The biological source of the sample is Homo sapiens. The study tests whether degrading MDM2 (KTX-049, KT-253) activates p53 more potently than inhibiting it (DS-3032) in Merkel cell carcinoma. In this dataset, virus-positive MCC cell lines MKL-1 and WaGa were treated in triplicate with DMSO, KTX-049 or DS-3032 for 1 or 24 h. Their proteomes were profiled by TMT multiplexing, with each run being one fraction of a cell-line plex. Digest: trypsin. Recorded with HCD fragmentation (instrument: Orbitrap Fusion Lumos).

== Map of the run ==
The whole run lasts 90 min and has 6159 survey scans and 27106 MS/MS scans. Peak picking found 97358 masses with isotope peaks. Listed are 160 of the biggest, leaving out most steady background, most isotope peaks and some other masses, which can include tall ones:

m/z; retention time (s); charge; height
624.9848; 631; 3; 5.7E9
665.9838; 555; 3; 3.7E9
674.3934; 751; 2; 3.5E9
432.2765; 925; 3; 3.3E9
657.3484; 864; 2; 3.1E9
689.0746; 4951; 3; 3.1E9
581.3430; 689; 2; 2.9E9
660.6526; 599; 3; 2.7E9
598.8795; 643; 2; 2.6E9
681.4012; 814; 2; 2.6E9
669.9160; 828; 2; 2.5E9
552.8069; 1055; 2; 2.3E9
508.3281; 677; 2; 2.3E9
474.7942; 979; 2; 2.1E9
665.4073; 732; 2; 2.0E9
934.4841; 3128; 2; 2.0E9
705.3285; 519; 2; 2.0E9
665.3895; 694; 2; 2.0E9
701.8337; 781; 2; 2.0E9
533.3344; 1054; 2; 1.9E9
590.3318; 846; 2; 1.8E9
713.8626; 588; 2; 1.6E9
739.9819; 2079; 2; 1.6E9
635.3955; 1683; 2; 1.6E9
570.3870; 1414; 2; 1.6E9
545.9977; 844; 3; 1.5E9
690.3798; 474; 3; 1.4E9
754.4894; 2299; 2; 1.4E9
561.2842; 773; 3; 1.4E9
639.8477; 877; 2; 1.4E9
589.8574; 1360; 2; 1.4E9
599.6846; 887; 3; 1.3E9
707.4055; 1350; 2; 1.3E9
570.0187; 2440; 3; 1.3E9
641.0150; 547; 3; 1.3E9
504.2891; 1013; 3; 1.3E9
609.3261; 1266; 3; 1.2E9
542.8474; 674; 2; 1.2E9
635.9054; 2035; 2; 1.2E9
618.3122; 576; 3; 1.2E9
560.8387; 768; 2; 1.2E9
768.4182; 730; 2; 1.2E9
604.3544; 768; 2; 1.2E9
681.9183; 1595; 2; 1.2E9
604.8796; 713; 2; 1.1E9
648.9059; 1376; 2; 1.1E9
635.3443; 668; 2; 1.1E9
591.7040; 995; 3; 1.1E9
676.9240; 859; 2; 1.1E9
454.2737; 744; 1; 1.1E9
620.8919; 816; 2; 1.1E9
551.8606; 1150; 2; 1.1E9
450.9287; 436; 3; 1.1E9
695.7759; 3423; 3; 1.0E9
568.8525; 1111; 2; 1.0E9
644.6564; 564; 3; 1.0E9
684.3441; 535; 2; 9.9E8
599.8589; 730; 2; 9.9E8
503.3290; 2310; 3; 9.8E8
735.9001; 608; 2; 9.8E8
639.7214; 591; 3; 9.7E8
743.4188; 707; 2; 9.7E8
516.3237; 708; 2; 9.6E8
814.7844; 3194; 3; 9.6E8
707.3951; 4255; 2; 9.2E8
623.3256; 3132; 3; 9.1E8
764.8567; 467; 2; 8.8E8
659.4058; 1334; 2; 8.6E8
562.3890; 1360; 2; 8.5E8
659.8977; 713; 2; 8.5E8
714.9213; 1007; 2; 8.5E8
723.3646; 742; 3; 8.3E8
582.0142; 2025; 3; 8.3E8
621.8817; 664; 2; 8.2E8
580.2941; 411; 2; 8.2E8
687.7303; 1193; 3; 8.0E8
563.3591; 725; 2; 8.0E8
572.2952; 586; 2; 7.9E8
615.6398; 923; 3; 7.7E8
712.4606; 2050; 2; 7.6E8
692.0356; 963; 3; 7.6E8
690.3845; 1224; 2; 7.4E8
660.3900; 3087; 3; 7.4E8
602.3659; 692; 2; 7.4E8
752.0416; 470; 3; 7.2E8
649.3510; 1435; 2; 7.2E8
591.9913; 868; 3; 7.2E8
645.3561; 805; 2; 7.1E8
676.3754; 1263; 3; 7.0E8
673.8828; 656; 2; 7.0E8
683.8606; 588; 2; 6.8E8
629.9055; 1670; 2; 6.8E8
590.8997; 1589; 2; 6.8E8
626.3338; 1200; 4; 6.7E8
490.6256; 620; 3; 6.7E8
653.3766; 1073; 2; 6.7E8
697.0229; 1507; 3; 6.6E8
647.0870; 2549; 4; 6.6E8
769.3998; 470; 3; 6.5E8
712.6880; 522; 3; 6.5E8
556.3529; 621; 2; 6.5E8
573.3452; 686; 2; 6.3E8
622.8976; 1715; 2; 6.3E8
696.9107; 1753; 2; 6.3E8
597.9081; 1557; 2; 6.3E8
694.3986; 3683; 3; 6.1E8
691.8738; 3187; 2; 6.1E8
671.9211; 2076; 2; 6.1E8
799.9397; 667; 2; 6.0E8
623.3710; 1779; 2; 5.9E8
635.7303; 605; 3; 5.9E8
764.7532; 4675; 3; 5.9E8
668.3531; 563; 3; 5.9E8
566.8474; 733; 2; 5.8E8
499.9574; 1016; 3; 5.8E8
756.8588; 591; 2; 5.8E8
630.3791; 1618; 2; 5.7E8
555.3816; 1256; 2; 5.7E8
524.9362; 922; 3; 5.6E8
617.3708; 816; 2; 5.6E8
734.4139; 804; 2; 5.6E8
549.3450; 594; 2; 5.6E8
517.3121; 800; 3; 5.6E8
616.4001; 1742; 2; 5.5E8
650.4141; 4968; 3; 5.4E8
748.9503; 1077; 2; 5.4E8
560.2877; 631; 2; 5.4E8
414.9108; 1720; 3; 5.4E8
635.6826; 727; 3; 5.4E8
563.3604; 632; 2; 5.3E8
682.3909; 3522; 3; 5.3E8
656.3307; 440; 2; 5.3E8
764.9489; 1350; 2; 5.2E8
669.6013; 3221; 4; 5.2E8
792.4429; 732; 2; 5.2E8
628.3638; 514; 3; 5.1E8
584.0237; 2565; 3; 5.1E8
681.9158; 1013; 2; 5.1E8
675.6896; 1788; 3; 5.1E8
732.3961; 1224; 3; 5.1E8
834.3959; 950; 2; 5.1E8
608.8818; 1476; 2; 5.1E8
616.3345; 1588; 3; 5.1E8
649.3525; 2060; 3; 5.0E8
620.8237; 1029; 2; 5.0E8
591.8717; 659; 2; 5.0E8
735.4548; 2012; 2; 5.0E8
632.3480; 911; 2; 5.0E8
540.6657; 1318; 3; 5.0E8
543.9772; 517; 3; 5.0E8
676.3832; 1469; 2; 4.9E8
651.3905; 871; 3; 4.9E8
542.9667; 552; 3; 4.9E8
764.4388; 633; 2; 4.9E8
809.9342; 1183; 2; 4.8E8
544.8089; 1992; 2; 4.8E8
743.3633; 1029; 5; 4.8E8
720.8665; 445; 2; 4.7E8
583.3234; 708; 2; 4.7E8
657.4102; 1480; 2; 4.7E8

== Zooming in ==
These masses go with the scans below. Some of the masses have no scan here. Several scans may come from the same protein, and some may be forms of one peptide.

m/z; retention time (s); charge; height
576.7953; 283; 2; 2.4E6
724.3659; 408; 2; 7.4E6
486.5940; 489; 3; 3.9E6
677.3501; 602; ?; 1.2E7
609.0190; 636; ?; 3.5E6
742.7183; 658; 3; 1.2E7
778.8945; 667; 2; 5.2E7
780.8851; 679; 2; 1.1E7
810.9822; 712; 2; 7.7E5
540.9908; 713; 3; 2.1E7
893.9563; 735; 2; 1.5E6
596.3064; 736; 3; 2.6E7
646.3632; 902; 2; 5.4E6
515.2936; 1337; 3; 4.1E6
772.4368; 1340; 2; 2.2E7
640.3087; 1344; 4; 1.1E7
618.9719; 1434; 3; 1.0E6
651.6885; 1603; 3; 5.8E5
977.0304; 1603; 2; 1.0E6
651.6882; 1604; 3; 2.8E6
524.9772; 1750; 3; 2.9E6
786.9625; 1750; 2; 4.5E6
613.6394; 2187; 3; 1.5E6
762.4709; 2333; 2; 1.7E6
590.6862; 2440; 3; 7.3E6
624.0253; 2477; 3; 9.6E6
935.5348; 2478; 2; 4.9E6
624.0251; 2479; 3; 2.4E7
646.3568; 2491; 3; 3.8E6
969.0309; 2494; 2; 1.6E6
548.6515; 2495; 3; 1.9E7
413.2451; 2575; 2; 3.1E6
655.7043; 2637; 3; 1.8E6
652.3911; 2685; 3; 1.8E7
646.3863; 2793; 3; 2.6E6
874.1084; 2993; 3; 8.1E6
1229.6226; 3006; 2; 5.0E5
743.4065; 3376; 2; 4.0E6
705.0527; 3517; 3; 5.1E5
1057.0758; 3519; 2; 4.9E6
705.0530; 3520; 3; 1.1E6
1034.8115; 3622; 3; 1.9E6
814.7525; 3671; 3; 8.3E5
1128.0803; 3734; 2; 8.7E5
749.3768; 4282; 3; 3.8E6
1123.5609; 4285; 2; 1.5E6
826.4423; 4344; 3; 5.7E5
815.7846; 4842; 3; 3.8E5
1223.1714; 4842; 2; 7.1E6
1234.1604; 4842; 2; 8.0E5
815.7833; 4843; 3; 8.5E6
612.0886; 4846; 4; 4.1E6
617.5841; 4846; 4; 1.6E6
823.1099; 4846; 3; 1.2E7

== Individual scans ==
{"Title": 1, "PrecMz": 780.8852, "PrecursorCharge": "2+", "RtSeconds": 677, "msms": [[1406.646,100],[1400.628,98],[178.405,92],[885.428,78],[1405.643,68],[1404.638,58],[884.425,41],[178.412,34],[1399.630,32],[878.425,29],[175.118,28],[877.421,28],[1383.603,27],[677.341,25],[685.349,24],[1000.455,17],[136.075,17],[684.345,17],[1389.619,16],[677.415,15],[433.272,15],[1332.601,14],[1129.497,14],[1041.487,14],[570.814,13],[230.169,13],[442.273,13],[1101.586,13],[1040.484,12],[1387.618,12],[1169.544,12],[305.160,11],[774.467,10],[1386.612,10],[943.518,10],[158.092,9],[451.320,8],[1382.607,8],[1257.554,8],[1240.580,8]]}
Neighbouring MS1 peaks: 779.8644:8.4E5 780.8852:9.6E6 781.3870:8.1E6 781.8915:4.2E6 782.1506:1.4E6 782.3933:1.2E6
Proposed peptide: [TMTpro]-QEDAEYQAFR
Confidence: 0.99
Also possible: none
Peak labels: 136.075: Imm-Y, 158.092: y1-NH3, 175.118: y1, 305.160: y2-NH3, 433.272: b1, 677.341: b3, 684.345: y5, 877.421: b5, 878.425: b5 isotope, 884.425: y7, 1040.484: b6, 1041.487: b6 isotope

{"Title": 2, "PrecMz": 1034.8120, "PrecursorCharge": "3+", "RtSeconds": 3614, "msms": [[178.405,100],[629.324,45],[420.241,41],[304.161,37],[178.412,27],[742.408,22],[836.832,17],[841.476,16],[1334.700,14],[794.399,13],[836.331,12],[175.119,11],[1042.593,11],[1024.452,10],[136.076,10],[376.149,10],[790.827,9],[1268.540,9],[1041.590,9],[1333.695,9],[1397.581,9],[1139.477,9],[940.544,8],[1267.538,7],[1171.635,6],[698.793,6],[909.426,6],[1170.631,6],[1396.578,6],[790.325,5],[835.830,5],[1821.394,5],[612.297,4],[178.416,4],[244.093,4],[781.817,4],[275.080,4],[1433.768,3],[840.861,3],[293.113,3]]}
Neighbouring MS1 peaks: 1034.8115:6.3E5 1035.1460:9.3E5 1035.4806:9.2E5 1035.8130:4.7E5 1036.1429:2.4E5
Proposed peptide: [TMTpro]-DPNYDDDQENC[Carbamidomethyl]VYETVVLPLDER
Confidence: 0.99
Also possible: none
Peak labels: 136.076: Imm-Y, 175.119: y1, 244.093: internal DQ, 275.080: internal NC[Carbamidomethyl], 293.113: internal YE, 304.161: y2, 420.241: b1, 612.297: y5-NH3, 629.324: y5, 742.408: y6, 794.399: b4, 841.476: y7, 909.426: b5, 940.544: y8, 1024.452: b6, 1041.590: y9, 1042.593: y9 isotope, 1139.477: b7, 1170.631: y10, 1171.635: y10 isotope, 1267.538: b8, 1268.540: b8 isotope, 1333.695: y11, 1334.700: y11 isotope, 1396.578: b9, 1397.581: b9 isotope

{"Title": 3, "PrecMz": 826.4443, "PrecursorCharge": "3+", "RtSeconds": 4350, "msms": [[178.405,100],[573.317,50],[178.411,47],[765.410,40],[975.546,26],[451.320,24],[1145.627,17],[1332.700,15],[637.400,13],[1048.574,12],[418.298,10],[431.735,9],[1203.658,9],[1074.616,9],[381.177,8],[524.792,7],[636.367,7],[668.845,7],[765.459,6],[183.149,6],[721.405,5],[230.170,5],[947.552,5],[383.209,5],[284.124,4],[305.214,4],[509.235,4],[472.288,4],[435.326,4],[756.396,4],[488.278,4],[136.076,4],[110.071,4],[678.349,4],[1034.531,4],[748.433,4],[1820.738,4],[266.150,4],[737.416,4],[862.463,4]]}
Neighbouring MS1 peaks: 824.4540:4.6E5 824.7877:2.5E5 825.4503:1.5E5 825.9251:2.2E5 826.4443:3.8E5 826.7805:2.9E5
Proposed peptide: [TMTpro]-LW[Dioxidation]EPLVEEPPADQWK[TMTpro]
Confidence: 0.90
Also possible: none
Peak labels: 266.150: internal PPA, 284.124: internal PAD, 305.214: whole tag, 381.177: internal PPAD, 418.298: b1, 451.320: y1, 509.235: internal PPADQ, 524.792: y6++, 573.317: y7++, 636.367: b2, 637.400: y2, 737.416: a3, 748.433: y3-NH3, 765.410: b3, 765.459: y3, 862.463: b4, 947.552: a5, 975.546: b5, 1048.574: y6, 1074.616: b6, 1145.627: y7, 1203.658: b7, 1332.700: b8

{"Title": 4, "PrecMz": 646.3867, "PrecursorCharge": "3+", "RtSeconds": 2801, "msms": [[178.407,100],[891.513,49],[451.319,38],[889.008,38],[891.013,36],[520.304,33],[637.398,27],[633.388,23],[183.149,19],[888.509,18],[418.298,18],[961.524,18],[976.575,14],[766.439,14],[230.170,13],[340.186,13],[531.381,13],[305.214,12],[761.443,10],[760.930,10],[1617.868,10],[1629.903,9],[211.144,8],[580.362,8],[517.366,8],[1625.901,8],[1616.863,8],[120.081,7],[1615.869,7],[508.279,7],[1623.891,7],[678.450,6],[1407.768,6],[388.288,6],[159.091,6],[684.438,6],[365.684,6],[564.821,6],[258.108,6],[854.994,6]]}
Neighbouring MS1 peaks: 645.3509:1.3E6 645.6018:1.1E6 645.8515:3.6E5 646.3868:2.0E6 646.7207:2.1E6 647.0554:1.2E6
Proposed peptide: unassigned

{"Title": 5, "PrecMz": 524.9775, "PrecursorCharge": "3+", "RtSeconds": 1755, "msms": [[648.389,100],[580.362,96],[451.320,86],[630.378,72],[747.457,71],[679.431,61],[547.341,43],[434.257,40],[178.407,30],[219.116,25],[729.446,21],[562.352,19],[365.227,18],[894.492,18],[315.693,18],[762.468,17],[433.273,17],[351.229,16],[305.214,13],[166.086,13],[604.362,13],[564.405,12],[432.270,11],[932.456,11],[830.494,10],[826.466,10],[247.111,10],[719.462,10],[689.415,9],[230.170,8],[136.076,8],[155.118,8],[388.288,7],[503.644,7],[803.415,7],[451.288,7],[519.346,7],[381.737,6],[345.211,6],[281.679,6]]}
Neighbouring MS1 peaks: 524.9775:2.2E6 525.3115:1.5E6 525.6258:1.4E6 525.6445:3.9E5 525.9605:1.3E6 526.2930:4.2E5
Proposed peptide: [TMTpro]-EITVM[Oxidation]VEK[TMTpro]
Confidence: 0.99
Also possible: none
Peak labels: 219.116: internal VM[Oxidation]-CO, 247.111: internal VM[Oxidation], 281.679: y2-H2O++, 305.214: whole tag, 434.257: b1, 451.320: y1, 503.644: parent-CH4SO+++, 519.346: a2, 547.341: b2, 562.352: y2-H2O, 580.362: y2, 630.378: b3-H2O, 648.389: b3, 679.431: y3, 719.462: a4, 729.446: b4-H2O, 747.457: b4, 762.468: y4-CH4SO, 826.466: y4, 830.494: b5-CH4SO, 894.492: b5

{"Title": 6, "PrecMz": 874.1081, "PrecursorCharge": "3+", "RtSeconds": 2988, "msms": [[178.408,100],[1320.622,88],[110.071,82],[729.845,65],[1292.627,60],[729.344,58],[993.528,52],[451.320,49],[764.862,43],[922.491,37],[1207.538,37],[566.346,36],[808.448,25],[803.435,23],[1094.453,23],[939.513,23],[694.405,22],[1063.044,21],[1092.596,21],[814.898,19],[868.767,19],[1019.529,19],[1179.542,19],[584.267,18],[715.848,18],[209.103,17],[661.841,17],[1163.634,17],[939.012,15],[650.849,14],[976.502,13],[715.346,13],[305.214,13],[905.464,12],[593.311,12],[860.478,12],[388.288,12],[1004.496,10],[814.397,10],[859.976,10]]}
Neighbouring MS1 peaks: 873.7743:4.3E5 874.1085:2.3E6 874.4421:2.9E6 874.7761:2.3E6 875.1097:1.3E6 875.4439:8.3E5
Proposed peptide: no peptide assigned

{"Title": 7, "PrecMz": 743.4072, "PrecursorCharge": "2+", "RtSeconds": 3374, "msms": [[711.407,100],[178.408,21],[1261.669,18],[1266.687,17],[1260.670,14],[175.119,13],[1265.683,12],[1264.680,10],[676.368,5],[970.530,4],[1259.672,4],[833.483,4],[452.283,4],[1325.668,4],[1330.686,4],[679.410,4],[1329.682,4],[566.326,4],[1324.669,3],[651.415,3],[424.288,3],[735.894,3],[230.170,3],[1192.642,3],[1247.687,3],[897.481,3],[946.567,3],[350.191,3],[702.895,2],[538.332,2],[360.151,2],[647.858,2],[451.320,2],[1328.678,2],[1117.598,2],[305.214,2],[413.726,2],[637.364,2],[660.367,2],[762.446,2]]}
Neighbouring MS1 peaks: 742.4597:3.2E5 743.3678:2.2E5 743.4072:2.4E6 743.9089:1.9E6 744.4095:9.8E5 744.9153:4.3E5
Proposed peptide: [TMTpro]-FNLM[Oxidation]AIVSDR
Confidence: 0.90
Also possible: none
Peak labels: 175.119: y1, 305.214: whole tag, 360.151: y3-NH3, 424.288: a1, 452.283: b1, 538.332: a2, 566.326: b2, 651.415: a3, 660.367: y6, 679.410: b3, 711.407: parent-CH4SO++, 762.446: b4-CH4SO, 833.483: b5-CH4SO, 897.481: b5, 946.567: b6-CH4SO, 970.530: y9-CH4SO, 1247.687: b9-CH4SO

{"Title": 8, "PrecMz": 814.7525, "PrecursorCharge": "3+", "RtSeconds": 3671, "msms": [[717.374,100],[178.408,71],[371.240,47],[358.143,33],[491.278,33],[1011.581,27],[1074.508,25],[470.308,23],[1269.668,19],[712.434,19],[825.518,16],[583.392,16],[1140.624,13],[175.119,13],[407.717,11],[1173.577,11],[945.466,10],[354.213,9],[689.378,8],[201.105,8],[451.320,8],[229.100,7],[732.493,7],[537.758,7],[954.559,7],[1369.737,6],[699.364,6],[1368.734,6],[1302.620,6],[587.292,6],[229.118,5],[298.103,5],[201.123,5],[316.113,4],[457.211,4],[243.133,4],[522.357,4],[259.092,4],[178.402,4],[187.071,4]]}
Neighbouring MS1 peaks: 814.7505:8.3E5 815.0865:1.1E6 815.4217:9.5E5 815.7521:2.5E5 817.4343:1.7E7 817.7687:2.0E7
Proposed peptide: [TMTpro]-GEPEPMEVEEGELEIVPVR
Confidence: 0.99
Also possible: none
Peak labels: 175.119: y1, 187.071: internal EG, 201.105: internal PM-CO, 201.123: internal EV-CO, 229.100: internal PM, 229.118: internal EV, 243.133: internal EL, 259.092: internal EE, 298.103: internal EEG-H2O, 316.113: internal EEG, 354.213: y3-NH3, 358.143: internal EPM, 371.240: y3, 457.211: internal PMEV, 470.308: y4, 491.278: b2, 583.392: y5, 689.378: a4, 699.364: b4-H2O, 712.434: y6, 717.374: b4, 825.518: y7, 945.466: b6, 954.559: y8, 1011.581: y9, 1074.508: b7, 1140.624: y10, 1173.577: b8, 1269.668: y11, 1302.620: b9, 1368.734: y12, 1369.737: y12 isotope

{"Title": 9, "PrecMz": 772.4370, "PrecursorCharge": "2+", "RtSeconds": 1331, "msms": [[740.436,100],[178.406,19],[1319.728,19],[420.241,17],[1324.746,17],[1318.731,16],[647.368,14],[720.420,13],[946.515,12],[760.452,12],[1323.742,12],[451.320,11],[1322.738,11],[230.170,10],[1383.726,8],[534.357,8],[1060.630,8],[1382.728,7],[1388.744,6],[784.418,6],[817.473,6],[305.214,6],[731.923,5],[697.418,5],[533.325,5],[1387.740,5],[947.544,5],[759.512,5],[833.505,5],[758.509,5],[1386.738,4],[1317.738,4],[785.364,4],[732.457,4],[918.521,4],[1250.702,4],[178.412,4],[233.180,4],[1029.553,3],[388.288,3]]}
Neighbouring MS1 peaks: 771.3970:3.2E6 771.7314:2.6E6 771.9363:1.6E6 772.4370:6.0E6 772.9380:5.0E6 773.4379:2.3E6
Proposed peptide: [TMTpro]-DLNLGEM[Oxidation]K[TMTpro]
Confidence: 0.99
Also possible: none
Peak labels: 305.214: whole tag, 420.241: b1, 451.320: y1, 533.325: b2, 534.357: y2-CH4SO, 647.368: b3, 720.420: y4-CH4SO, 732.457: a4, 740.436: parent-CH4SO++, 760.452: b4, 784.418: y4, 817.473: b5, 833.505: y5-CH4SO, 918.521: a6, 946.515: b6, 947.544: y6-CH4SO, 1029.553: b7-CH4SO, 1060.630: y7-CH4SO

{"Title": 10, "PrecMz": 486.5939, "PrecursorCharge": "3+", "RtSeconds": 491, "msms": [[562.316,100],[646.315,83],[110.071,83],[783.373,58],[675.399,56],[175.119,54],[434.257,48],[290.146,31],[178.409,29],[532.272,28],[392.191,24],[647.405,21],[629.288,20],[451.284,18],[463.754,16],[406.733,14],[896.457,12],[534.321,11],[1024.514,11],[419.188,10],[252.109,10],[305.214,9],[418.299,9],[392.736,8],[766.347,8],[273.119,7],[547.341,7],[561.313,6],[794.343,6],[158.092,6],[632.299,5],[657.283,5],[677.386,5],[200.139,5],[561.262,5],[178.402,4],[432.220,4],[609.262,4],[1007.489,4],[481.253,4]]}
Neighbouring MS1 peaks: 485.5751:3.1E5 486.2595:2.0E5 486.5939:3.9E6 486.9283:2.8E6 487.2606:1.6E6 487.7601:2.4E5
Proposed peptide: [TMTpro]-EQIHNLEDR
Confidence: 0.99
Also possible: none
Peak labels: 110.071: Imm-H, 158.092: y1-NH3, 175.119: y1, 252.109: internal HN, 273.119: y2-NH3, 290.146: y2, 305.214: whole tag, 392.191: y6++, 406.733: b4++, 419.188: y3, 434.257: b1, 463.754: b5++, 532.272: y4, 534.321: a2, 562.316: b2, 629.288: y5-NH3, 646.315: y5, 647.405: a3, 675.399: b3, 766.347: y6-NH3, 783.373: y6, 896.457: y7, 1007.489: y8-NH3, 1024.514: y8

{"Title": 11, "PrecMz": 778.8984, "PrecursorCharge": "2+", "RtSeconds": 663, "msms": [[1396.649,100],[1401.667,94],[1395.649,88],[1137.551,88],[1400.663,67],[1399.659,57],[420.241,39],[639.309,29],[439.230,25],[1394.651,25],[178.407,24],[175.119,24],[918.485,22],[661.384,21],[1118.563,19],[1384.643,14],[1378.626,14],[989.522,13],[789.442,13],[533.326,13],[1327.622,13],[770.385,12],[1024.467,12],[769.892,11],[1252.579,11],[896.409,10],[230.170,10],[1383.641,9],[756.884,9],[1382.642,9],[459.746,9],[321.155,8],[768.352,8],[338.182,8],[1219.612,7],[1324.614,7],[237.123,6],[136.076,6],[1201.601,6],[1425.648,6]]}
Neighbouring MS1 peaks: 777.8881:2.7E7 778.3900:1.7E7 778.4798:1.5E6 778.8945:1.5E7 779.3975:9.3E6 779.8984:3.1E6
Proposed peptide: [TMTpro]-DLQQEAETYR
Confidence: 0.99
Also possible: none
Peak labels: 136.076: Imm-Y, 175.119: y1, 321.155: y2-NH3, 338.182: y2, 420.241: b1, 439.230: y3, 533.326: b2, 639.309: y5, 661.384: b3, 768.352: y6, 769.892: parent-H2O++, 770.385: parent-NH3++, 789.442: b4, 896.409: y7, 918.485: b5, 989.522: b6, 1024.467: y8, 1118.563: b7, 1137.551: y9, 1201.601: b8-H2O, 1219.612: b8

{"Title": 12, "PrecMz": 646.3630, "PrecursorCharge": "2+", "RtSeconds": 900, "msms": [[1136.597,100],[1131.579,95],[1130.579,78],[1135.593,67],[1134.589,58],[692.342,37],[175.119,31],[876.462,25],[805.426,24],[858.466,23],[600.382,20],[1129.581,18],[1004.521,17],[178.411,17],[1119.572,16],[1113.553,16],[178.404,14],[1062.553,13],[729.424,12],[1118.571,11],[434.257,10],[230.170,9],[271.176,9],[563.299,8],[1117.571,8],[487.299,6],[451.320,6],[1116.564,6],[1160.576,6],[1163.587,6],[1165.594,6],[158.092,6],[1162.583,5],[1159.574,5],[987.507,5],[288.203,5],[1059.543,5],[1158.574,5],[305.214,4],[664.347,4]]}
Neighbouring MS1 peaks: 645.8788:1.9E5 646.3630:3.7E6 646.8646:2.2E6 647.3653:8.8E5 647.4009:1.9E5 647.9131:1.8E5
Proposed peptide: [TMTpro]-EEEIAQLR
Confidence: 0.99
Also possible: none
Peak labels: 158.092: y1-NH3, 175.119: y1, 271.176: y2-NH3, 288.203: y2, 305.214: whole tag, 434.257: b1, 487.299: y4, 563.299: b2, 600.382: y5, 664.347: a3, 692.342: b3, 729.424: y6, 805.426: b4, 858.466: y7, 876.462: b5, 1004.521: b6

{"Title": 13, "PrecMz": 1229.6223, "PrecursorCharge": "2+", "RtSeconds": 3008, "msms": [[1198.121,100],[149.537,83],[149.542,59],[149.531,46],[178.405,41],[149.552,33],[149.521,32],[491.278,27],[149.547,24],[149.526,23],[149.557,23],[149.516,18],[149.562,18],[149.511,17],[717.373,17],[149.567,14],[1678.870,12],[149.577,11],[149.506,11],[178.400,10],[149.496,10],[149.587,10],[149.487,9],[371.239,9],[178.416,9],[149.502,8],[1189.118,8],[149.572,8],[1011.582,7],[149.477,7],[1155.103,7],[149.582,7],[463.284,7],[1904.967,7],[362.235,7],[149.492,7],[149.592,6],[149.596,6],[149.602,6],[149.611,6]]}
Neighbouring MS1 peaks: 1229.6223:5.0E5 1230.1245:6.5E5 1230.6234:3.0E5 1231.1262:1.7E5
Against scan 8, the neutral mass is about 15.99 Da heavier. Recurring here: that scan's b2, b4, y3 and y9.
Proposed peptide: [TMTpro]-GEPEPM[Oxidation]EVEEGELEIVPVR
Confidence: 0.90
Also possible: none
Peak labels: 362.235: b1, 371.239: y3, 463.284: a2, 491.278: b2, 717.373: b4, 1011.582: y9

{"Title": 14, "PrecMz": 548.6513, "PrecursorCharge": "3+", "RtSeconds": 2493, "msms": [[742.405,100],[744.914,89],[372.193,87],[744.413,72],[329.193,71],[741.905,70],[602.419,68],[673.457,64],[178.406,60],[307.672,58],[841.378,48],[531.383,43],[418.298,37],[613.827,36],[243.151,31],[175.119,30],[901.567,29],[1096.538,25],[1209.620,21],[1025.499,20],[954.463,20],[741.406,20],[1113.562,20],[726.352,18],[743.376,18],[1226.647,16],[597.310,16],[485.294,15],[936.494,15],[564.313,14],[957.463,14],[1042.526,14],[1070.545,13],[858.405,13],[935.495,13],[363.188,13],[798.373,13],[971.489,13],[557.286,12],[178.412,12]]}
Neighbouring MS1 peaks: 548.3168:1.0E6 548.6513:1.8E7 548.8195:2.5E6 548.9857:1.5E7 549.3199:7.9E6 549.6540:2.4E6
Proposed peptide: [TMTpro]-LLAALDEERPGR
Confidence: 0.99
Also possible: none
Peak labels: 175.119: y1, 243.151: y4++, 307.672: y5++, 329.193: y3, 363.188: y6-H2O++, 372.193: y6++, 418.298: b1, 485.294: y4, 531.383: b2, 557.286: y10++, 597.310: y5-NH3, 602.419: b3, 613.827: y11++, 673.457: b4, 726.352: y6-NH3, 743.376: y6, 841.378: y7-NH3, 858.405: y7, 901.567: b6, 954.463: y8-NH3, 971.489: y8, 1025.499: y9-NH3, 1042.526: y9, 1096.538: y10-NH3, 1113.562: y10, 1209.620: y11-NH3, 1226.647: y11

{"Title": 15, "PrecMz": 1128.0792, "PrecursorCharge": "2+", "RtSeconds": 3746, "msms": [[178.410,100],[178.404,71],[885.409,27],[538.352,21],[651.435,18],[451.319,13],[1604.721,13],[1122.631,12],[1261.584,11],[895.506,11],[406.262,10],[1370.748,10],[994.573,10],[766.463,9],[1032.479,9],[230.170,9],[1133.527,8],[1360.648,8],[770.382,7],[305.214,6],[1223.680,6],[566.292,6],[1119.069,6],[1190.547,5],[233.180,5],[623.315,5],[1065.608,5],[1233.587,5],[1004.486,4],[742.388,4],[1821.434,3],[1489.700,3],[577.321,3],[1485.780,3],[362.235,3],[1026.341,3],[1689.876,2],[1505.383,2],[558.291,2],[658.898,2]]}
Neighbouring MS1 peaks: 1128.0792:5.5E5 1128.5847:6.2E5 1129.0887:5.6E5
Proposed peptide: [TMTpro]-TC[Carbamidomethyl]GFDFTGAVEDISK[TMTpro]
Confidence: 0.99
Also possible: none
Peak labels: 305.214: whole tag, 406.262: b1, 451.319: y1, 538.352: y2, 566.292: b2, 623.315: b3, 651.435: y3, 742.388: a4, 766.463: y4, 770.382: b4, 885.409: b5, 895.506: y5, 994.573: y6, 1004.486: a6, 1032.479: b6, 1065.608: y7, 1119.069: parent-H2O++, 1122.631: y8, 1133.527: b7, 1190.547: b8, 1223.680: y9, 1233.587: a9, 1261.584: b9, 1360.648: b10, 1370.748: y10, 1485.780: y11, 1489.700: b11, 1604.721: b12, 1689.876: y13

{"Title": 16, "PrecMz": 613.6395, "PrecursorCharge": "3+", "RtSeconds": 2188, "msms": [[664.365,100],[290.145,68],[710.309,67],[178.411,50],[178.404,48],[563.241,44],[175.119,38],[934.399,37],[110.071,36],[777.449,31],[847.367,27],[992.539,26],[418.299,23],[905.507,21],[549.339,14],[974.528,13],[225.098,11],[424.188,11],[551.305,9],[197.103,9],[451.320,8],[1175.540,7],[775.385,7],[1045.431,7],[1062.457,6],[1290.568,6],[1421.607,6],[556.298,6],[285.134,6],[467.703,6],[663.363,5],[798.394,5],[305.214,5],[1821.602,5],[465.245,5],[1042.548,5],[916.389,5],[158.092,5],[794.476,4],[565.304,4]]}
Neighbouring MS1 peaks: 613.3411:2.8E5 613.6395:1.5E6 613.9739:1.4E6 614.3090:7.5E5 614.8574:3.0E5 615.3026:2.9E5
Proposed peptide: [TMTpro]-LMDLQSHFGTDDR
Confidence: 0.99
Also possible: none
Peak labels: 110.071: Imm-H, 158.092: y1-NH3, 175.119: y1, 197.103: internal SH-CO, 225.098: internal SH, 285.134: internal HF, 290.145: y2, 305.214: whole tag, 418.299: b1, 424.188: y7++, 467.703: y8++, 549.339: b2, 556.298: b7-H2O++, 563.241: y5, 565.304: b7++, 664.365: b3, 710.309: y6, 775.385: b11++, 777.449: b4, 847.367: y7, 905.507: b5, 916.389: y8-H2O, 934.399: y8, 974.528: b6-H2O, 992.539: b6, 1045.431: y9-NH3, 1062.457: y9, 1175.540: y10, 1290.568: y11, 1421.607: y12

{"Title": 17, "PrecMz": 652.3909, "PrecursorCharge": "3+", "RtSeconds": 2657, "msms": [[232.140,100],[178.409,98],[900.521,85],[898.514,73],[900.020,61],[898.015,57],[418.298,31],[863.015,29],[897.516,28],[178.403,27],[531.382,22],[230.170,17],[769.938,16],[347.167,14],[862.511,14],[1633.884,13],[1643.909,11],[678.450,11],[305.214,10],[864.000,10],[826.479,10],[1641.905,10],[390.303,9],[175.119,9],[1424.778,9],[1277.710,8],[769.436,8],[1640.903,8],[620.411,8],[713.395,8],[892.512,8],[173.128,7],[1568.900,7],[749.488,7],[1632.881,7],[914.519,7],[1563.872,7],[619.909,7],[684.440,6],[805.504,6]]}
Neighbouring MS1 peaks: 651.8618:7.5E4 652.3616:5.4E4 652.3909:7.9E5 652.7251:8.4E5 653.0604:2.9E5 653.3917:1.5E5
Proposed peptide: [TMTpro]-LIFAGK[TMTpro]QLEDGR
Confidence: 0.99
Also possible: none
Peak labels: 175.119: y1, 232.140: y2, 305.214: whole tag, 347.167: y3, 390.303: a1, 418.298: b1, 531.382: b2, 619.909: b6++, 620.411: b6++ isotope, 678.450: b3, 749.488: b4, 769.436: y11++, 862.511: b10++, 1277.710: y9, 1424.778: y10

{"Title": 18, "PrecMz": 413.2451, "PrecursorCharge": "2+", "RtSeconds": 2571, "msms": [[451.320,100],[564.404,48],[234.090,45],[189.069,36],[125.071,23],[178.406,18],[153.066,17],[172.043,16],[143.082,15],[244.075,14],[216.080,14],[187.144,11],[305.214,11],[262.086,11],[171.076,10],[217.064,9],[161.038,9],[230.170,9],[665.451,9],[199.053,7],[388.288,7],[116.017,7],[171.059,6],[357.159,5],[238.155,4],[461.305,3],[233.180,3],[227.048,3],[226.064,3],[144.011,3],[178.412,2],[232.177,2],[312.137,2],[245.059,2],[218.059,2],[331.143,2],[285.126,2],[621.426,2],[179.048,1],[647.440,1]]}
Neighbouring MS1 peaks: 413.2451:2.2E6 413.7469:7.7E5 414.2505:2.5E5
Proposed peptide: no reliable match

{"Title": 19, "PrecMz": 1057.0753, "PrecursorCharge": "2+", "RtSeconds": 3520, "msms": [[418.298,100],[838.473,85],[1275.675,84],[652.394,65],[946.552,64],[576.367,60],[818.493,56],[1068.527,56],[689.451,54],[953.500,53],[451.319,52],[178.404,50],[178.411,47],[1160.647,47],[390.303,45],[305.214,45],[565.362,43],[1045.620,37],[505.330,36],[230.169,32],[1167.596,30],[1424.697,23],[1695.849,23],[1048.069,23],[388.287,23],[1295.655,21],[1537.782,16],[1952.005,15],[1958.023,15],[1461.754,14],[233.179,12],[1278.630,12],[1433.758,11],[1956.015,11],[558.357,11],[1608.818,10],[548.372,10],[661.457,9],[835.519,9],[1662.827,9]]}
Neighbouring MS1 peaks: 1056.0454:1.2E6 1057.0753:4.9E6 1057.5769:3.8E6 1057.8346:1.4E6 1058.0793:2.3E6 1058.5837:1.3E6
Proposed peptide: [TMTpro]-ISALEQVDDWSNK[TMTpro]
Confidence: 0.99
Also possible: none
Peak labels: 305.214: whole tag, 390.303: a1, 418.298: b1, 451.319: y1, 505.330: b2, 548.372: a3, 558.357: b3-H2O, 565.362: y2, 576.367: b3, 652.394: y3, 661.457: a4, 689.451: b4, 818.493: b5, 838.473: y4, 946.552: b6, 953.500: y5, 1045.620: b7, 1048.069: parent-H2O++, 1068.527: y6, 1160.647: b8, 1167.596: y7, 1275.675: b9, 1278.630: y8-NH3, 1295.655: y8, 1424.697: y9, 1433.758: a10, 1461.754: b10, 1537.782: y10, 1608.818: y11, 1662.827: b12, 1695.849: y12

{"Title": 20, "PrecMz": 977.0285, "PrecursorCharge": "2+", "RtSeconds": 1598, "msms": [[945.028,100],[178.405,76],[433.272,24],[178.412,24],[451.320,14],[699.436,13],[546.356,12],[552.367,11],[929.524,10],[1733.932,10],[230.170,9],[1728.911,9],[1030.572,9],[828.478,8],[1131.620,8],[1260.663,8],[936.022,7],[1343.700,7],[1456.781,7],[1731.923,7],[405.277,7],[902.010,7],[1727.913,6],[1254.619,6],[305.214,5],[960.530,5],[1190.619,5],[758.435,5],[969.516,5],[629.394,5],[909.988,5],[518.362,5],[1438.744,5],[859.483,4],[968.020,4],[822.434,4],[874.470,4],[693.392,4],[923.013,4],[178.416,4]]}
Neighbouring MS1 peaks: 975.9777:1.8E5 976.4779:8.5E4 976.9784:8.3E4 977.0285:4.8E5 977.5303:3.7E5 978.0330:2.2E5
Proposed peptide: [TMTpro]-QLM[Oxidation]ETTTEFTK[TMTpro]
Confidence: 0.99
Also possible: none
Peak labels: 305.214: whole tag, 405.277: a1, 433.272: b1, 451.320: y1, 518.362: a2, 546.356: b2, 552.367: y2, 629.394: b3-CH4SO, 693.392: b3, 699.436: y3, 758.435: b4-CH4SO, 822.434: b4, 828.478: y4, 859.483: b5-CH4SO, 929.524: y5, 945.028: parent-CH4SO++, 960.530: b6-CH4SO, 968.020: parent-H2O++, 1030.572: y6, 1131.620: y7, 1190.619: b8-CH4SO, 1254.619: b8, 1260.663: y8, 1343.700: y9-CH4SO, 1438.744: b10-CH4SO, 1456.781: y10-CH4SO

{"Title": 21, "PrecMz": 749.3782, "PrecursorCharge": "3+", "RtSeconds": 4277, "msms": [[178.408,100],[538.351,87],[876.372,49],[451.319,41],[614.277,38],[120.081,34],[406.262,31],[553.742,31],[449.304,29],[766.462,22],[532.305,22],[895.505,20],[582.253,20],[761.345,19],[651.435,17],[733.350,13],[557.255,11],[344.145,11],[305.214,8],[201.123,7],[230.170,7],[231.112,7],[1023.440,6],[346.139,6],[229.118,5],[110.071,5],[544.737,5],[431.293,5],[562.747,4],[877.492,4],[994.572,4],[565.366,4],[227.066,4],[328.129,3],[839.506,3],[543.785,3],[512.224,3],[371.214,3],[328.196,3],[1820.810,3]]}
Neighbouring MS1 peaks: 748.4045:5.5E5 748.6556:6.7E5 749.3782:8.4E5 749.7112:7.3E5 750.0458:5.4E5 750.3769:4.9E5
Against scan 15, this peptide measures about 9.03 Da lighter. Recurring here: that scan's b1, y1, y2, y3, y4, y5 and y6. Shifted by that mass: that scan's b2 to 557.255, b3 to 614.277, b4 to 761.345, b5 to 876.372, b6 to 1023.440.
Proposed peptide: [TMTpro]-TC[Trioxidation]GFDFTGAVEDISK[TMTpro]
Confidence: 0.90
Also possible: none
Peak labels: 120.081: Imm-F, 201.123: internal IS, 229.118: internal VE, 305.214: whole tag, 344.145: internal VED, 406.262: b1, 451.319: y1, 538.351: y2, 557.255: b2, 614.277: b3, 651.435: y3, 733.350: a4, 761.345: b4, 766.462: y4, 876.372: b5, 877.492: y5-H2O, 895.505: y5, 994.572: y6, 1023.440: b6

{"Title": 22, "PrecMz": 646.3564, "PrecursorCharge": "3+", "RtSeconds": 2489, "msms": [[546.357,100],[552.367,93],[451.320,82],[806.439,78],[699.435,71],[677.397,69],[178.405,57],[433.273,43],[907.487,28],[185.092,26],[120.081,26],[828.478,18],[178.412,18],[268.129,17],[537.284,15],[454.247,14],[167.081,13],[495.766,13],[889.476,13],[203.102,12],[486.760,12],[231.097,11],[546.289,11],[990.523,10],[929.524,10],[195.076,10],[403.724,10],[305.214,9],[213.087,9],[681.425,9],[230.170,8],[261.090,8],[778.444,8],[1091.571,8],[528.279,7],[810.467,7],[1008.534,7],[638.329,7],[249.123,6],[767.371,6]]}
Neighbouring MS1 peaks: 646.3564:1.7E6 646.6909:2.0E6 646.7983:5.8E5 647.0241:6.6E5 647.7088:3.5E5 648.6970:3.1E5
Compared with scan 20, this peptide measures about 16.00 Da lighter. Shared peaks include scan 20's b1, b2, y1, y2, y3, y4 and y5. Shifted by that mass: that scan's b3 to 677.397, b4 to 806.439.
Proposed peptide: [TMTpro]-QLMETTTEFTK[TMTpro]
Confidence: 0.99
Also possible: none
Peak labels: 120.081: Imm-F, 185.092: internal TT-H2O, 203.102: internal TT, 213.087: internal ET-H2O, 231.097: internal ET, 249.123: internal FT, 261.090: internal ME, 305.214: whole tag, 433.273: b1, 451.320: y1, 546.357: b2, 552.367: y2, 677.397: b3, 681.425: y3-H2O, 699.435: y3, 778.444: a4, 806.439: b4, 810.467: y4-H2O, 828.478: y4, 889.476: b5-H2O, 907.487: b5, 929.524: y5, 990.523: b6-H2O, 1008.534: b6, 1091.571: b7-H2O

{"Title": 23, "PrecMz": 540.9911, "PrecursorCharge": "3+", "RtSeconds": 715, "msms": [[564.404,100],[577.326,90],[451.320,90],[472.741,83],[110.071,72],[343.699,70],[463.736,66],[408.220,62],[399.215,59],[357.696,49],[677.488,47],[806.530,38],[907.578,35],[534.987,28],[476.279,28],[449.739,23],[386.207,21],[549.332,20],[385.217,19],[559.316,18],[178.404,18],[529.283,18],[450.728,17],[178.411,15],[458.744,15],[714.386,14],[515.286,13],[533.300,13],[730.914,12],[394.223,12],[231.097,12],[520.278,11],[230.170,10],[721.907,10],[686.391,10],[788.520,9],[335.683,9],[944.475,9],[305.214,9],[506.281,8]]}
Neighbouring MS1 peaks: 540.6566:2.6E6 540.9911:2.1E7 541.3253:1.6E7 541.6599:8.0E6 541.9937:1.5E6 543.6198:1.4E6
Proposed peptide: [TMTpro]-GNTHTEILK[TMTpro]
Confidence: 0.99
Also possible: none
Peak labels: 110.071: Imm-H, 231.097: internal TE, 305.214: whole tag, 357.696: b4++, 399.215: b5-H2O++, 408.220: b5++, 451.320: y1, 463.736: b6-H2O++, 472.741: b6++, 476.279: b2, 520.278: b7-H2O++, 529.283: b7++, 534.987: parent-H2O+++, 549.332: a3, 559.316: b3-H2O, 564.404: y2, 577.326: b3, 677.488: y3, 686.391: a4, 714.386: b4, 788.520: y4-H2O, 806.530: y4, 907.578: y5, 944.475: b6

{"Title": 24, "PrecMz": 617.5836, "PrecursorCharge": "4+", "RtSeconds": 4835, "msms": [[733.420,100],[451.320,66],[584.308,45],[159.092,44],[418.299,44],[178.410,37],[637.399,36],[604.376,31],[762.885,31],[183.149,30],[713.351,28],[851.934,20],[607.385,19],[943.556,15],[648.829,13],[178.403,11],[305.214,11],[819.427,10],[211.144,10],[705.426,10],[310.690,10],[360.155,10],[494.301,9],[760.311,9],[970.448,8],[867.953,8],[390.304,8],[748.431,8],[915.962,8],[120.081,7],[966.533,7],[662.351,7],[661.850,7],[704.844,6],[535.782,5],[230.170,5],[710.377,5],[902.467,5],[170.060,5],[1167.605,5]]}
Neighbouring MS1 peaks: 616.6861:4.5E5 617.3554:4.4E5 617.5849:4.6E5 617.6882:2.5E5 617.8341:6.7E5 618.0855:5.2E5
Relative to scan 3, this peptide measures about 10.01 Da lighter. The peaks in common include that scan's b1, y1 and y2.
Proposed peptide: [TMTpro]-LWEPLVEEPPADQWK[TMTpro], carrying a sodium ion in place of a proton (+21.982 Da) at an undetermined site
Confidence: 0.90
Also possible: none
Peak labels: 159.092: Imm-W, 183.149: internal PL-CO, 211.144: internal PL, 305.214: whole tag, 310.690: y2-NH3++, 390.304: a1, 418.299: b1, 451.320: y1, 535.782: y6++, 584.308: y7++, 604.376: b2, 637.399: y2, 648.829: y8++, 704.844: y9-NH3++, 705.426: a3, 713.351: y9++, 733.420: b3, 748.431: y3-NH3, 762.885: y10++, 819.427: y11++, 867.953: y12++, 902.467: y4, 943.556: b5, 1167.605: y7

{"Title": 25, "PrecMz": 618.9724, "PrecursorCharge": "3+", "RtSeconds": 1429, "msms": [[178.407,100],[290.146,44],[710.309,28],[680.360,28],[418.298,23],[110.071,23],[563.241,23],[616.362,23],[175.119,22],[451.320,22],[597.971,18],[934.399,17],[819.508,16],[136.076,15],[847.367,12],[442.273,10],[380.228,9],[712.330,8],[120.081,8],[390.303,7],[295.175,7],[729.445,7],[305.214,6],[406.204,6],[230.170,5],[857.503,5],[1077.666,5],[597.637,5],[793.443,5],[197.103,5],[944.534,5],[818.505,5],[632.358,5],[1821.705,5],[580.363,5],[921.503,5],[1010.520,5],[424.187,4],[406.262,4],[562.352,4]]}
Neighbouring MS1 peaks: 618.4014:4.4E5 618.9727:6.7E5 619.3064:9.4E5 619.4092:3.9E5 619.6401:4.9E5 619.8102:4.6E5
Against scan 16, this peptide measures about 16.00 Da heavier. Recurring here: that scan's b1, y1, y2, y5, y6, y7, y7++ and y8. Shifted by that mass: scan 16's b3 to 680.360, b4 to 793.443, b5 to 921.503.
Proposed peptide: [TMTpro]-LM[Oxidation]DLQSHFGTDDR
Confidence: 0.99
Also possible: none
Peak labels: 110.071: Imm-H, 120.081: Imm-F, 175.119: y1, 290.146: y2, 305.214: whole tag, 390.303: a1, 418.298: b1, 424.187: y7++, 563.241: y5, 597.637: parent-CH4SO+++, 616.362: b3-CH4SO, 680.360: b3, 710.309: y6, 729.445: b4-CH4SO, 793.443: b4, 847.367: y7, 857.503: b5-CH4SO, 921.503: b5, 934.399: y8, 944.534: b6-CH4SO

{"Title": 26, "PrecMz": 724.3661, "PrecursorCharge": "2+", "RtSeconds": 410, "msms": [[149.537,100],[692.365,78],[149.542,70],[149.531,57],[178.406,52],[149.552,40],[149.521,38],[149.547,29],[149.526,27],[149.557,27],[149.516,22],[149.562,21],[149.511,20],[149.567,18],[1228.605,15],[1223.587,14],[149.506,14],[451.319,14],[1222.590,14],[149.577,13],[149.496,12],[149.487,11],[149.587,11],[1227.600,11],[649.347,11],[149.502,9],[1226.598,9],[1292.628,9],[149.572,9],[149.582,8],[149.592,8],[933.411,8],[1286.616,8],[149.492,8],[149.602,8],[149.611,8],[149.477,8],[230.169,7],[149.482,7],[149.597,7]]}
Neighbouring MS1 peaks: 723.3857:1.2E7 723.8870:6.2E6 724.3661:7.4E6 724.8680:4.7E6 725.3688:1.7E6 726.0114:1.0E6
Proposed peptide: [TMTpro]-GEM[Oxidation]EDDK[TMTpro]
Confidence: 0.60
Also possible: none
Peak labels: 451.319: y1, 692.365: parent-CH4SO++, 933.411: b6-CH4SO

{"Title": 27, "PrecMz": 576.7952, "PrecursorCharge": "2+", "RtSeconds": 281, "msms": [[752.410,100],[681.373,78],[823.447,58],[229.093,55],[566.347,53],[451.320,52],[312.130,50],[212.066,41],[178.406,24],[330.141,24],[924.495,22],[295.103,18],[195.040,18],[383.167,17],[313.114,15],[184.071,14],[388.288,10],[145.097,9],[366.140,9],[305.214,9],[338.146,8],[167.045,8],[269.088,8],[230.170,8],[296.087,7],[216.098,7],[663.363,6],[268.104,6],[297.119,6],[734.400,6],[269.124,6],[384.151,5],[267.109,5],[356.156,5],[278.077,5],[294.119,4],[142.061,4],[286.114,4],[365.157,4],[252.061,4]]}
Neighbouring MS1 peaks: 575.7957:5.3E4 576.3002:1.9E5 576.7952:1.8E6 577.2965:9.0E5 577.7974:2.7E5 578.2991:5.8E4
Proposed peptide: unassigned

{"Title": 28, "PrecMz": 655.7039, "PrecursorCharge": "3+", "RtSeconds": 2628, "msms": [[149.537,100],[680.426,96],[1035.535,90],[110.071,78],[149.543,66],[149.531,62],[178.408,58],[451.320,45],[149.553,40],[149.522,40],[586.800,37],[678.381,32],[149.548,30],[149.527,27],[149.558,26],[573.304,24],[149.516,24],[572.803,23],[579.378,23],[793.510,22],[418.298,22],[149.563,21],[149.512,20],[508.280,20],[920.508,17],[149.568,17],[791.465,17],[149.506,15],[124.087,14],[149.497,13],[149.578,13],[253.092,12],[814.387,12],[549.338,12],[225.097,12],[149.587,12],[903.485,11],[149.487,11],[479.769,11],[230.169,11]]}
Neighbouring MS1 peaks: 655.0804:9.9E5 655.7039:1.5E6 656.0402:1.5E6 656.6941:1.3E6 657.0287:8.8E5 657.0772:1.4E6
Proposed peptide: [TMTpro]-IMELEDHITQK[TMTpro]
Confidence: 0.99
Also possible: none
Peak labels: 110.071: Imm-H, 418.298: b1, 451.320: y1, 549.338: b2, 579.378: y2, 586.800: b7++, 678.381: b3, 680.426: y3, 791.465: b4, 793.510: y4, 920.508: b5, 1035.535: b6

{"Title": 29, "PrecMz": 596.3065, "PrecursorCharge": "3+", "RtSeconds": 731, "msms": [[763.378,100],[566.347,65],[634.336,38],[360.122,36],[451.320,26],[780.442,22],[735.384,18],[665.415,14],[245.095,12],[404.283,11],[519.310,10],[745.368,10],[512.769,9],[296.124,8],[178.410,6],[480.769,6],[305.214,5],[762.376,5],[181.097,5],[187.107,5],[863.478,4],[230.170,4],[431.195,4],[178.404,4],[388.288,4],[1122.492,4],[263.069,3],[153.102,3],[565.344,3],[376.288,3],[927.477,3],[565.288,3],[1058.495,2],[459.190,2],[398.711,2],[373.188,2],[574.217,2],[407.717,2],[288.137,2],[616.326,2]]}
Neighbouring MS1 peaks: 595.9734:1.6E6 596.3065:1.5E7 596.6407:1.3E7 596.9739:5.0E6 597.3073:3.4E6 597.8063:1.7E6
Proposed peptide: [TMTpro]-VDDEPM[Oxidation]DVDK[TMTpro]
Confidence: 0.99
Also possible: none
Peak labels: 245.095: internal PM[Oxidation], 263.069: internal M[Oxidation]D, 305.214: whole tag, 360.122: internal PM[Oxidation]D, 376.288: a1, 404.283: b1, 451.320: y1, 459.190: internal PM[Oxidation]DV, 480.769: y6-CH4SO++, 512.769: y6++, 519.310: b2, 566.347: y2, 574.217: internal PM[Oxidation]DVD, 616.326: b3-H2O, 634.336: b3, 665.415: y3, 735.384: a4, 745.368: b4-H2O, 763.378: b4, 780.442: y4, 863.478: y5-CH4SO, 927.477: y5, 1058.495: b7-CH4SO, 1122.492: b7

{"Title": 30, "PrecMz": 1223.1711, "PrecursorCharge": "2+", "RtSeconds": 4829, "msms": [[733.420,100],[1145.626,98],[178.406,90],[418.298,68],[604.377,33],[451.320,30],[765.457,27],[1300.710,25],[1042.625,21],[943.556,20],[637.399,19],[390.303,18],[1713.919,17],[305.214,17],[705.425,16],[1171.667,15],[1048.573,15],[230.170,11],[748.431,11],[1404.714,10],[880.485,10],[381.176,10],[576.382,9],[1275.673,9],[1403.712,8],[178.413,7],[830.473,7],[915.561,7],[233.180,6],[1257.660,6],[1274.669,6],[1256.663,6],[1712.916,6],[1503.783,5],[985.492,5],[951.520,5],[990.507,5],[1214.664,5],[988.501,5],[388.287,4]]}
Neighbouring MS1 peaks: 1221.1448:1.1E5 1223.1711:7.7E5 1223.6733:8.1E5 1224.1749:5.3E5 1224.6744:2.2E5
Relative to scan 24, the neutral mass is about 21.98 Da lighter. Shared peaks include that scan's b1, b2, b3, b5, y1 and y2. Moved by the same mass: scan 24's y4 to 880.485, y7 to 1145.626.
Proposed peptide: [TMTpro]-LWEPLVEEPPADQWK[TMTpro]
Confidence: 0.99
Also possible: none
Peak labels: 305.214: whole tag, 381.176: internal PPAD, 390.303: a1, 418.298: b1, 451.320: y1, 576.382: a2, 604.377: b2, 637.399: y2, 705.425: a3, 733.420: b3, 748.431: y3-NH3, 765.457: y3, 830.473: b4, 880.485: y4, 915.561: a5, 943.556: b5, 951.520: y5, 1042.625: b6, 1048.573: y6, 1145.626: y7, 1171.667: b7, 1214.664: parent-NH3++, 1256.663: y8-H2O, 1257.660: y8-H2O isotope, 1274.669: y8, 1275.673: y8 isotope, 1300.710: b8, 1403.712: y9, 1404.714: y9 isotope, 1712.916: y12

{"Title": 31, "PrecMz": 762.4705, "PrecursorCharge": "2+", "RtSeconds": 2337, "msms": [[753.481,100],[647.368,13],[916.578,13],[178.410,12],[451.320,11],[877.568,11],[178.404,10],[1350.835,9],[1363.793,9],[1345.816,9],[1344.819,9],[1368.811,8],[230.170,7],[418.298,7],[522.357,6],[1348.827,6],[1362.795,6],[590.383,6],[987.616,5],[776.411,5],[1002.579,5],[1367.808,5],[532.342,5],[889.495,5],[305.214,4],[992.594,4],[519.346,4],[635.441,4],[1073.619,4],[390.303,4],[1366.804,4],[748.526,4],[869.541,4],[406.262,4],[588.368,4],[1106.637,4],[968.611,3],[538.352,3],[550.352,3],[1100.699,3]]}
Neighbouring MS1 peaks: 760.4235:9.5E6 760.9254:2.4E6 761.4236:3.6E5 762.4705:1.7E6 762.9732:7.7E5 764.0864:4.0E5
Proposed peptide: [TMTpro]-LNN[Deamidated]ELLAK[TMTpro]
Confidence: 0.99
Also possible: none
Peak labels: 305.214: whole tag, 390.303: a1, 418.298: b1, 451.320: y1, 522.357: y2, 532.342: b2, 635.441: y3, 647.368: b3, 748.526: y4, 776.411: b4, 877.568: y5, 889.495: b5, 992.594: y6, 1002.579: b6, 1073.619: b7, 1106.637: y7

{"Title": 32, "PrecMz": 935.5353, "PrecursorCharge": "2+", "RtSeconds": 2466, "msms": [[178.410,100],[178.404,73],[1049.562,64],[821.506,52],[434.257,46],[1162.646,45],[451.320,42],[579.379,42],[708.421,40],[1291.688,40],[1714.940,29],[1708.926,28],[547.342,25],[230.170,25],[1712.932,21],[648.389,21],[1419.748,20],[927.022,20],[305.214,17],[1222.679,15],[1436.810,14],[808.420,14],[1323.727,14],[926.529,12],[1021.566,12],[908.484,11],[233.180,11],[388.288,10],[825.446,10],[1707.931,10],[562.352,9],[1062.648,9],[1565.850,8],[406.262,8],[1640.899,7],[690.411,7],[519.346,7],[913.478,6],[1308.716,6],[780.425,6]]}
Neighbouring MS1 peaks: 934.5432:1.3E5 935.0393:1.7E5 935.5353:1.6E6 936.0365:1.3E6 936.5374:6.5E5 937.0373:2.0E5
Proposed peptide: [TMTpro]-ELTC[Carbamidomethyl]QILEQK[TMTpro]
Confidence: 0.99
Also possible: none
Peak labels: 305.214: whole tag, 406.262: a1, 434.257: b1, 451.320: y1, 519.346: a2, 547.342: b2, 562.352: y2-NH3, 579.379: y2, 648.389: b3, 690.411: y3-H2O, 708.421: y3, 780.425: a4, 808.420: b4, 821.506: y4, 926.529: parent-H2O++, 927.022: parent-NH3++, 1021.566: a6, 1049.562: b6, 1062.648: y6, 1162.646: b7, 1222.679: y7, 1291.688: b8, 1323.727: y8, 1419.748: b9, 1436.810: y9

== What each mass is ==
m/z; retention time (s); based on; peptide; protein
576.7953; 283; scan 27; unknown; -
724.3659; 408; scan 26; [TMTpro]-GEM[Oxidation]EDDK[TMTpro] (uncertain); GOLGA4, if the peptide is right
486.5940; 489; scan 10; [TMTpro]-EQIHNLEDR; GOLGA4
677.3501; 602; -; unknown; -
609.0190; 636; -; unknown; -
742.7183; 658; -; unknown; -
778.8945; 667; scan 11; [TMTpro]-DLQQEAETYR; GOLGA4
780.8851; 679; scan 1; [TMTpro]-QEDAEYQAFR; ZGPAT
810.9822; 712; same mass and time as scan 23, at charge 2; [TMTpro]-GNTHTEILK[TMTpro]; SERPINA1 of Bos taurus, a contaminant
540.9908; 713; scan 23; [TMTpro]-GNTHTEILK[TMTpro]; SERPINA1 of Bos taurus, a contaminant
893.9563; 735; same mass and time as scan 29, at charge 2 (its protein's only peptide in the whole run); [TMTpro]-VDDEPM[Oxidation]DVDK[TMTpro]; IK (rests on one peptide)
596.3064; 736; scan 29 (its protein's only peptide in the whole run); [TMTpro]-VDDEPM[Oxidation]DVDK[TMTpro]; IK (rests on one peptide)
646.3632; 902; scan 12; [TMTpro]-EEEIAQLR; GOLGA4
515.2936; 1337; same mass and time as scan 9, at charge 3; [TMTpro]-DLNLGEM[Oxidation]K[TMTpro]; PDCD4
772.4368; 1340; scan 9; [TMTpro]-DLNLGEM[Oxidation]K[TMTpro]; PDCD4
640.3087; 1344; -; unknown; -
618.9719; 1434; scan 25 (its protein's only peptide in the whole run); [TMTpro]-LM[Oxidation]DLQSHFGTDDR; NOL8 (rests on one peptide)
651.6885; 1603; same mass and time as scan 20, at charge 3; [TMTpro]-QLM[Oxidation]ETTTEFTK[TMTpro]; CCDC90B
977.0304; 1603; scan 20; [TMTpro]-QLM[Oxidation]ETTTEFTK[TMTpro]; CCDC90B
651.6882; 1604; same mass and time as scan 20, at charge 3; [TMTpro]-QLM[Oxidation]ETTTEFTK[TMTpro]; CCDC90B
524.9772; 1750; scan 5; [TMTpro]-EITVM[Oxidation]VEK[TMTpro]; GOLGA4
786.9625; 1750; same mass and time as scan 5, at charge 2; [TMTpro]-EITVM[Oxidation]VEK[TMTpro]; GOLGA4
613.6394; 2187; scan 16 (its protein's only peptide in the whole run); [TMTpro]-LMDLQSHFGTDDR; NOL8 (rests on one peptide)
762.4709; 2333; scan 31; [TMTpro]-LNN[Deamidated]ELLAK[TMTpro]; SERPINA1 of Bos taurus, a contaminant
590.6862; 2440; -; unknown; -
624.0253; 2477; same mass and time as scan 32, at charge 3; [TMTpro]-ELTC[Carbamidomethyl]QILEQK[TMTpro]; GOLGA4
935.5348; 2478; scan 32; [TMTpro]-ELTC[Carbamidomethyl]QILEQK[TMTpro]; GOLGA4
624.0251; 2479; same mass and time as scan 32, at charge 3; [TMTpro]-ELTC[Carbamidomethyl]QILEQK[TMTpro]; GOLGA4
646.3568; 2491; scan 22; [TMTpro]-QLMETTTEFTK[TMTpro]; CCDC90B
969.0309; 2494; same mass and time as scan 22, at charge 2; [TMTpro]-QLMETTTEFTK[TMTpro]; CCDC90B
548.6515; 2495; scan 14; [TMTpro]-LLAALDEERPGR; ZGPAT
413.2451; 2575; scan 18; unknown; -
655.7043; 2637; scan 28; [TMTpro]-IMELEDHITQK[TMTpro]; GOLGA4
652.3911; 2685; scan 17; [TMTpro]-LIFAGK[TMTpro]QLEDGR; UBA52 (or a close relative)
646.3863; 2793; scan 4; unknown; -
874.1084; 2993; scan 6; unknown; -
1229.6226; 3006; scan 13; [TMTpro]-GEPEPM[Oxidation]EVEEGELEIVPVR; NCBP3
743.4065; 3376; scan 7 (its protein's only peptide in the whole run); [TMTpro]-FNLM[Oxidation]AIVSDR; UCHL5 (rests on one peptide)
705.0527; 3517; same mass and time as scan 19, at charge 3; [TMTpro]-ISALEQVDDWSNK[TMTpro]; GOLGA4
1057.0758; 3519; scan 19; [TMTpro]-ISALEQVDDWSNK[TMTpro]; GOLGA4
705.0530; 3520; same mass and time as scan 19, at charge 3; [TMTpro]-ISALEQVDDWSNK[TMTpro]; GOLGA4
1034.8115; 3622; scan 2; [TMTpro]-DPNYDDDQENC[Carbamidomethyl]VYETVVLPLDER; PDCD4
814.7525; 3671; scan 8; [TMTpro]-GEPEPMEVEEGELEIVPVR; NCBP3
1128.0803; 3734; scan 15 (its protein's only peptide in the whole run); [TMTpro]-TC[Carbamidomethyl]GFDFTGAVEDISK[TMTpro]; GOT2 (rests on one peptide)
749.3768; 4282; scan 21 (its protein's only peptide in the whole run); [TMTpro]-TC[Trioxidation]GFDFTGAVEDISK[TMTpro]; GOT2 (rests on one peptide)
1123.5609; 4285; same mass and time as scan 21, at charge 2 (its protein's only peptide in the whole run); [TMTpro]-TC[Trioxidation]GFDFTGAVEDISK[TMTpro]; GOT2 (rests on one peptide)
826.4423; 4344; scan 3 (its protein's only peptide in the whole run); [TMTpro]-LW[Dioxidation]EPLVEEPPADQWK[TMTpro]; NDUFA5 (rests on one peptide)
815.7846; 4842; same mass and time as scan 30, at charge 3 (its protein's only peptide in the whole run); [TMTpro]-LWEPLVEEPPADQWK[TMTpro]; NDUFA5 (rests on one peptide)
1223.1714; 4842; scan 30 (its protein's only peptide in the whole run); [TMTpro]-LWEPLVEEPPADQWK[TMTpro]; NDUFA5 (rests on one peptide)
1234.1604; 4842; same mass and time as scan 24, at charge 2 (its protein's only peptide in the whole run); [TMTpro]-LWEPLVEEPPADQWK[TMTpro], carrying a sodium ion in place of a proton (+21.982 Da) at an undetermined site; NDUFA5 (rests on one peptide)
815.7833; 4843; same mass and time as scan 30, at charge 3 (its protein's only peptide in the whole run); [TMTpro]-LWEPLVEEPPADQWK[TMTpro]; NDUFA5 (rests on one peptide)
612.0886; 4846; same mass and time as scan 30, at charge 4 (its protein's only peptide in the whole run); [TMTpro]-LWEPLVEEPPADQWK[TMTpro]; NDUFA5 (rests on one peptide)
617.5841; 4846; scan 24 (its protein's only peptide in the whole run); [TMTpro]-LWEPLVEEPPADQWK[TMTpro] + a sodium ion in place of a proton (+21.982 Da) (site open); NDUFA5 (rests on one peptide)
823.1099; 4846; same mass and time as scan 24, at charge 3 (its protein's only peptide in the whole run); [TMTpro]-LWEPLVEEPPADQWK[TMTpro], carrying a sodium ion in place of a proton (+21.982 Da) at an undetermined site; NDUFA5 (rests on one peptide)

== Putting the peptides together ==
- Scans 1 and 14: 2 peptides of Zinc finger CCCH-type with G patch domain-containing protein (ZGPAT, Q8N5A5). These scans cover residues 62-83 of its 531 residues.
- Scans 2 and 9: 2 peptides of Programmed cell death protein 4 (PDCD4, Q53EL6). These scans cover residues 140-162 and 190-197 of its 469 residues.
- Scans 5, 10, 11, 12, 19, 28 and 32: 7 peptides of Golgin subfamily A member 4 (GOLGA4, Q13439). These scans cover residues 381-388, 557-566, 604-611, 1429-1441, 1527-1537, 1846-1855 and 2131-2139 of its 2230 residues. Scan 26 may belong here too.
- Scans 23 and 31: 2 peptides of Alpha-1-antiproteinase (SERPINA1, P34955, Bos taurus), a common contaminant. These scans cover residues 92-100 and 289-296 of its 416 residues.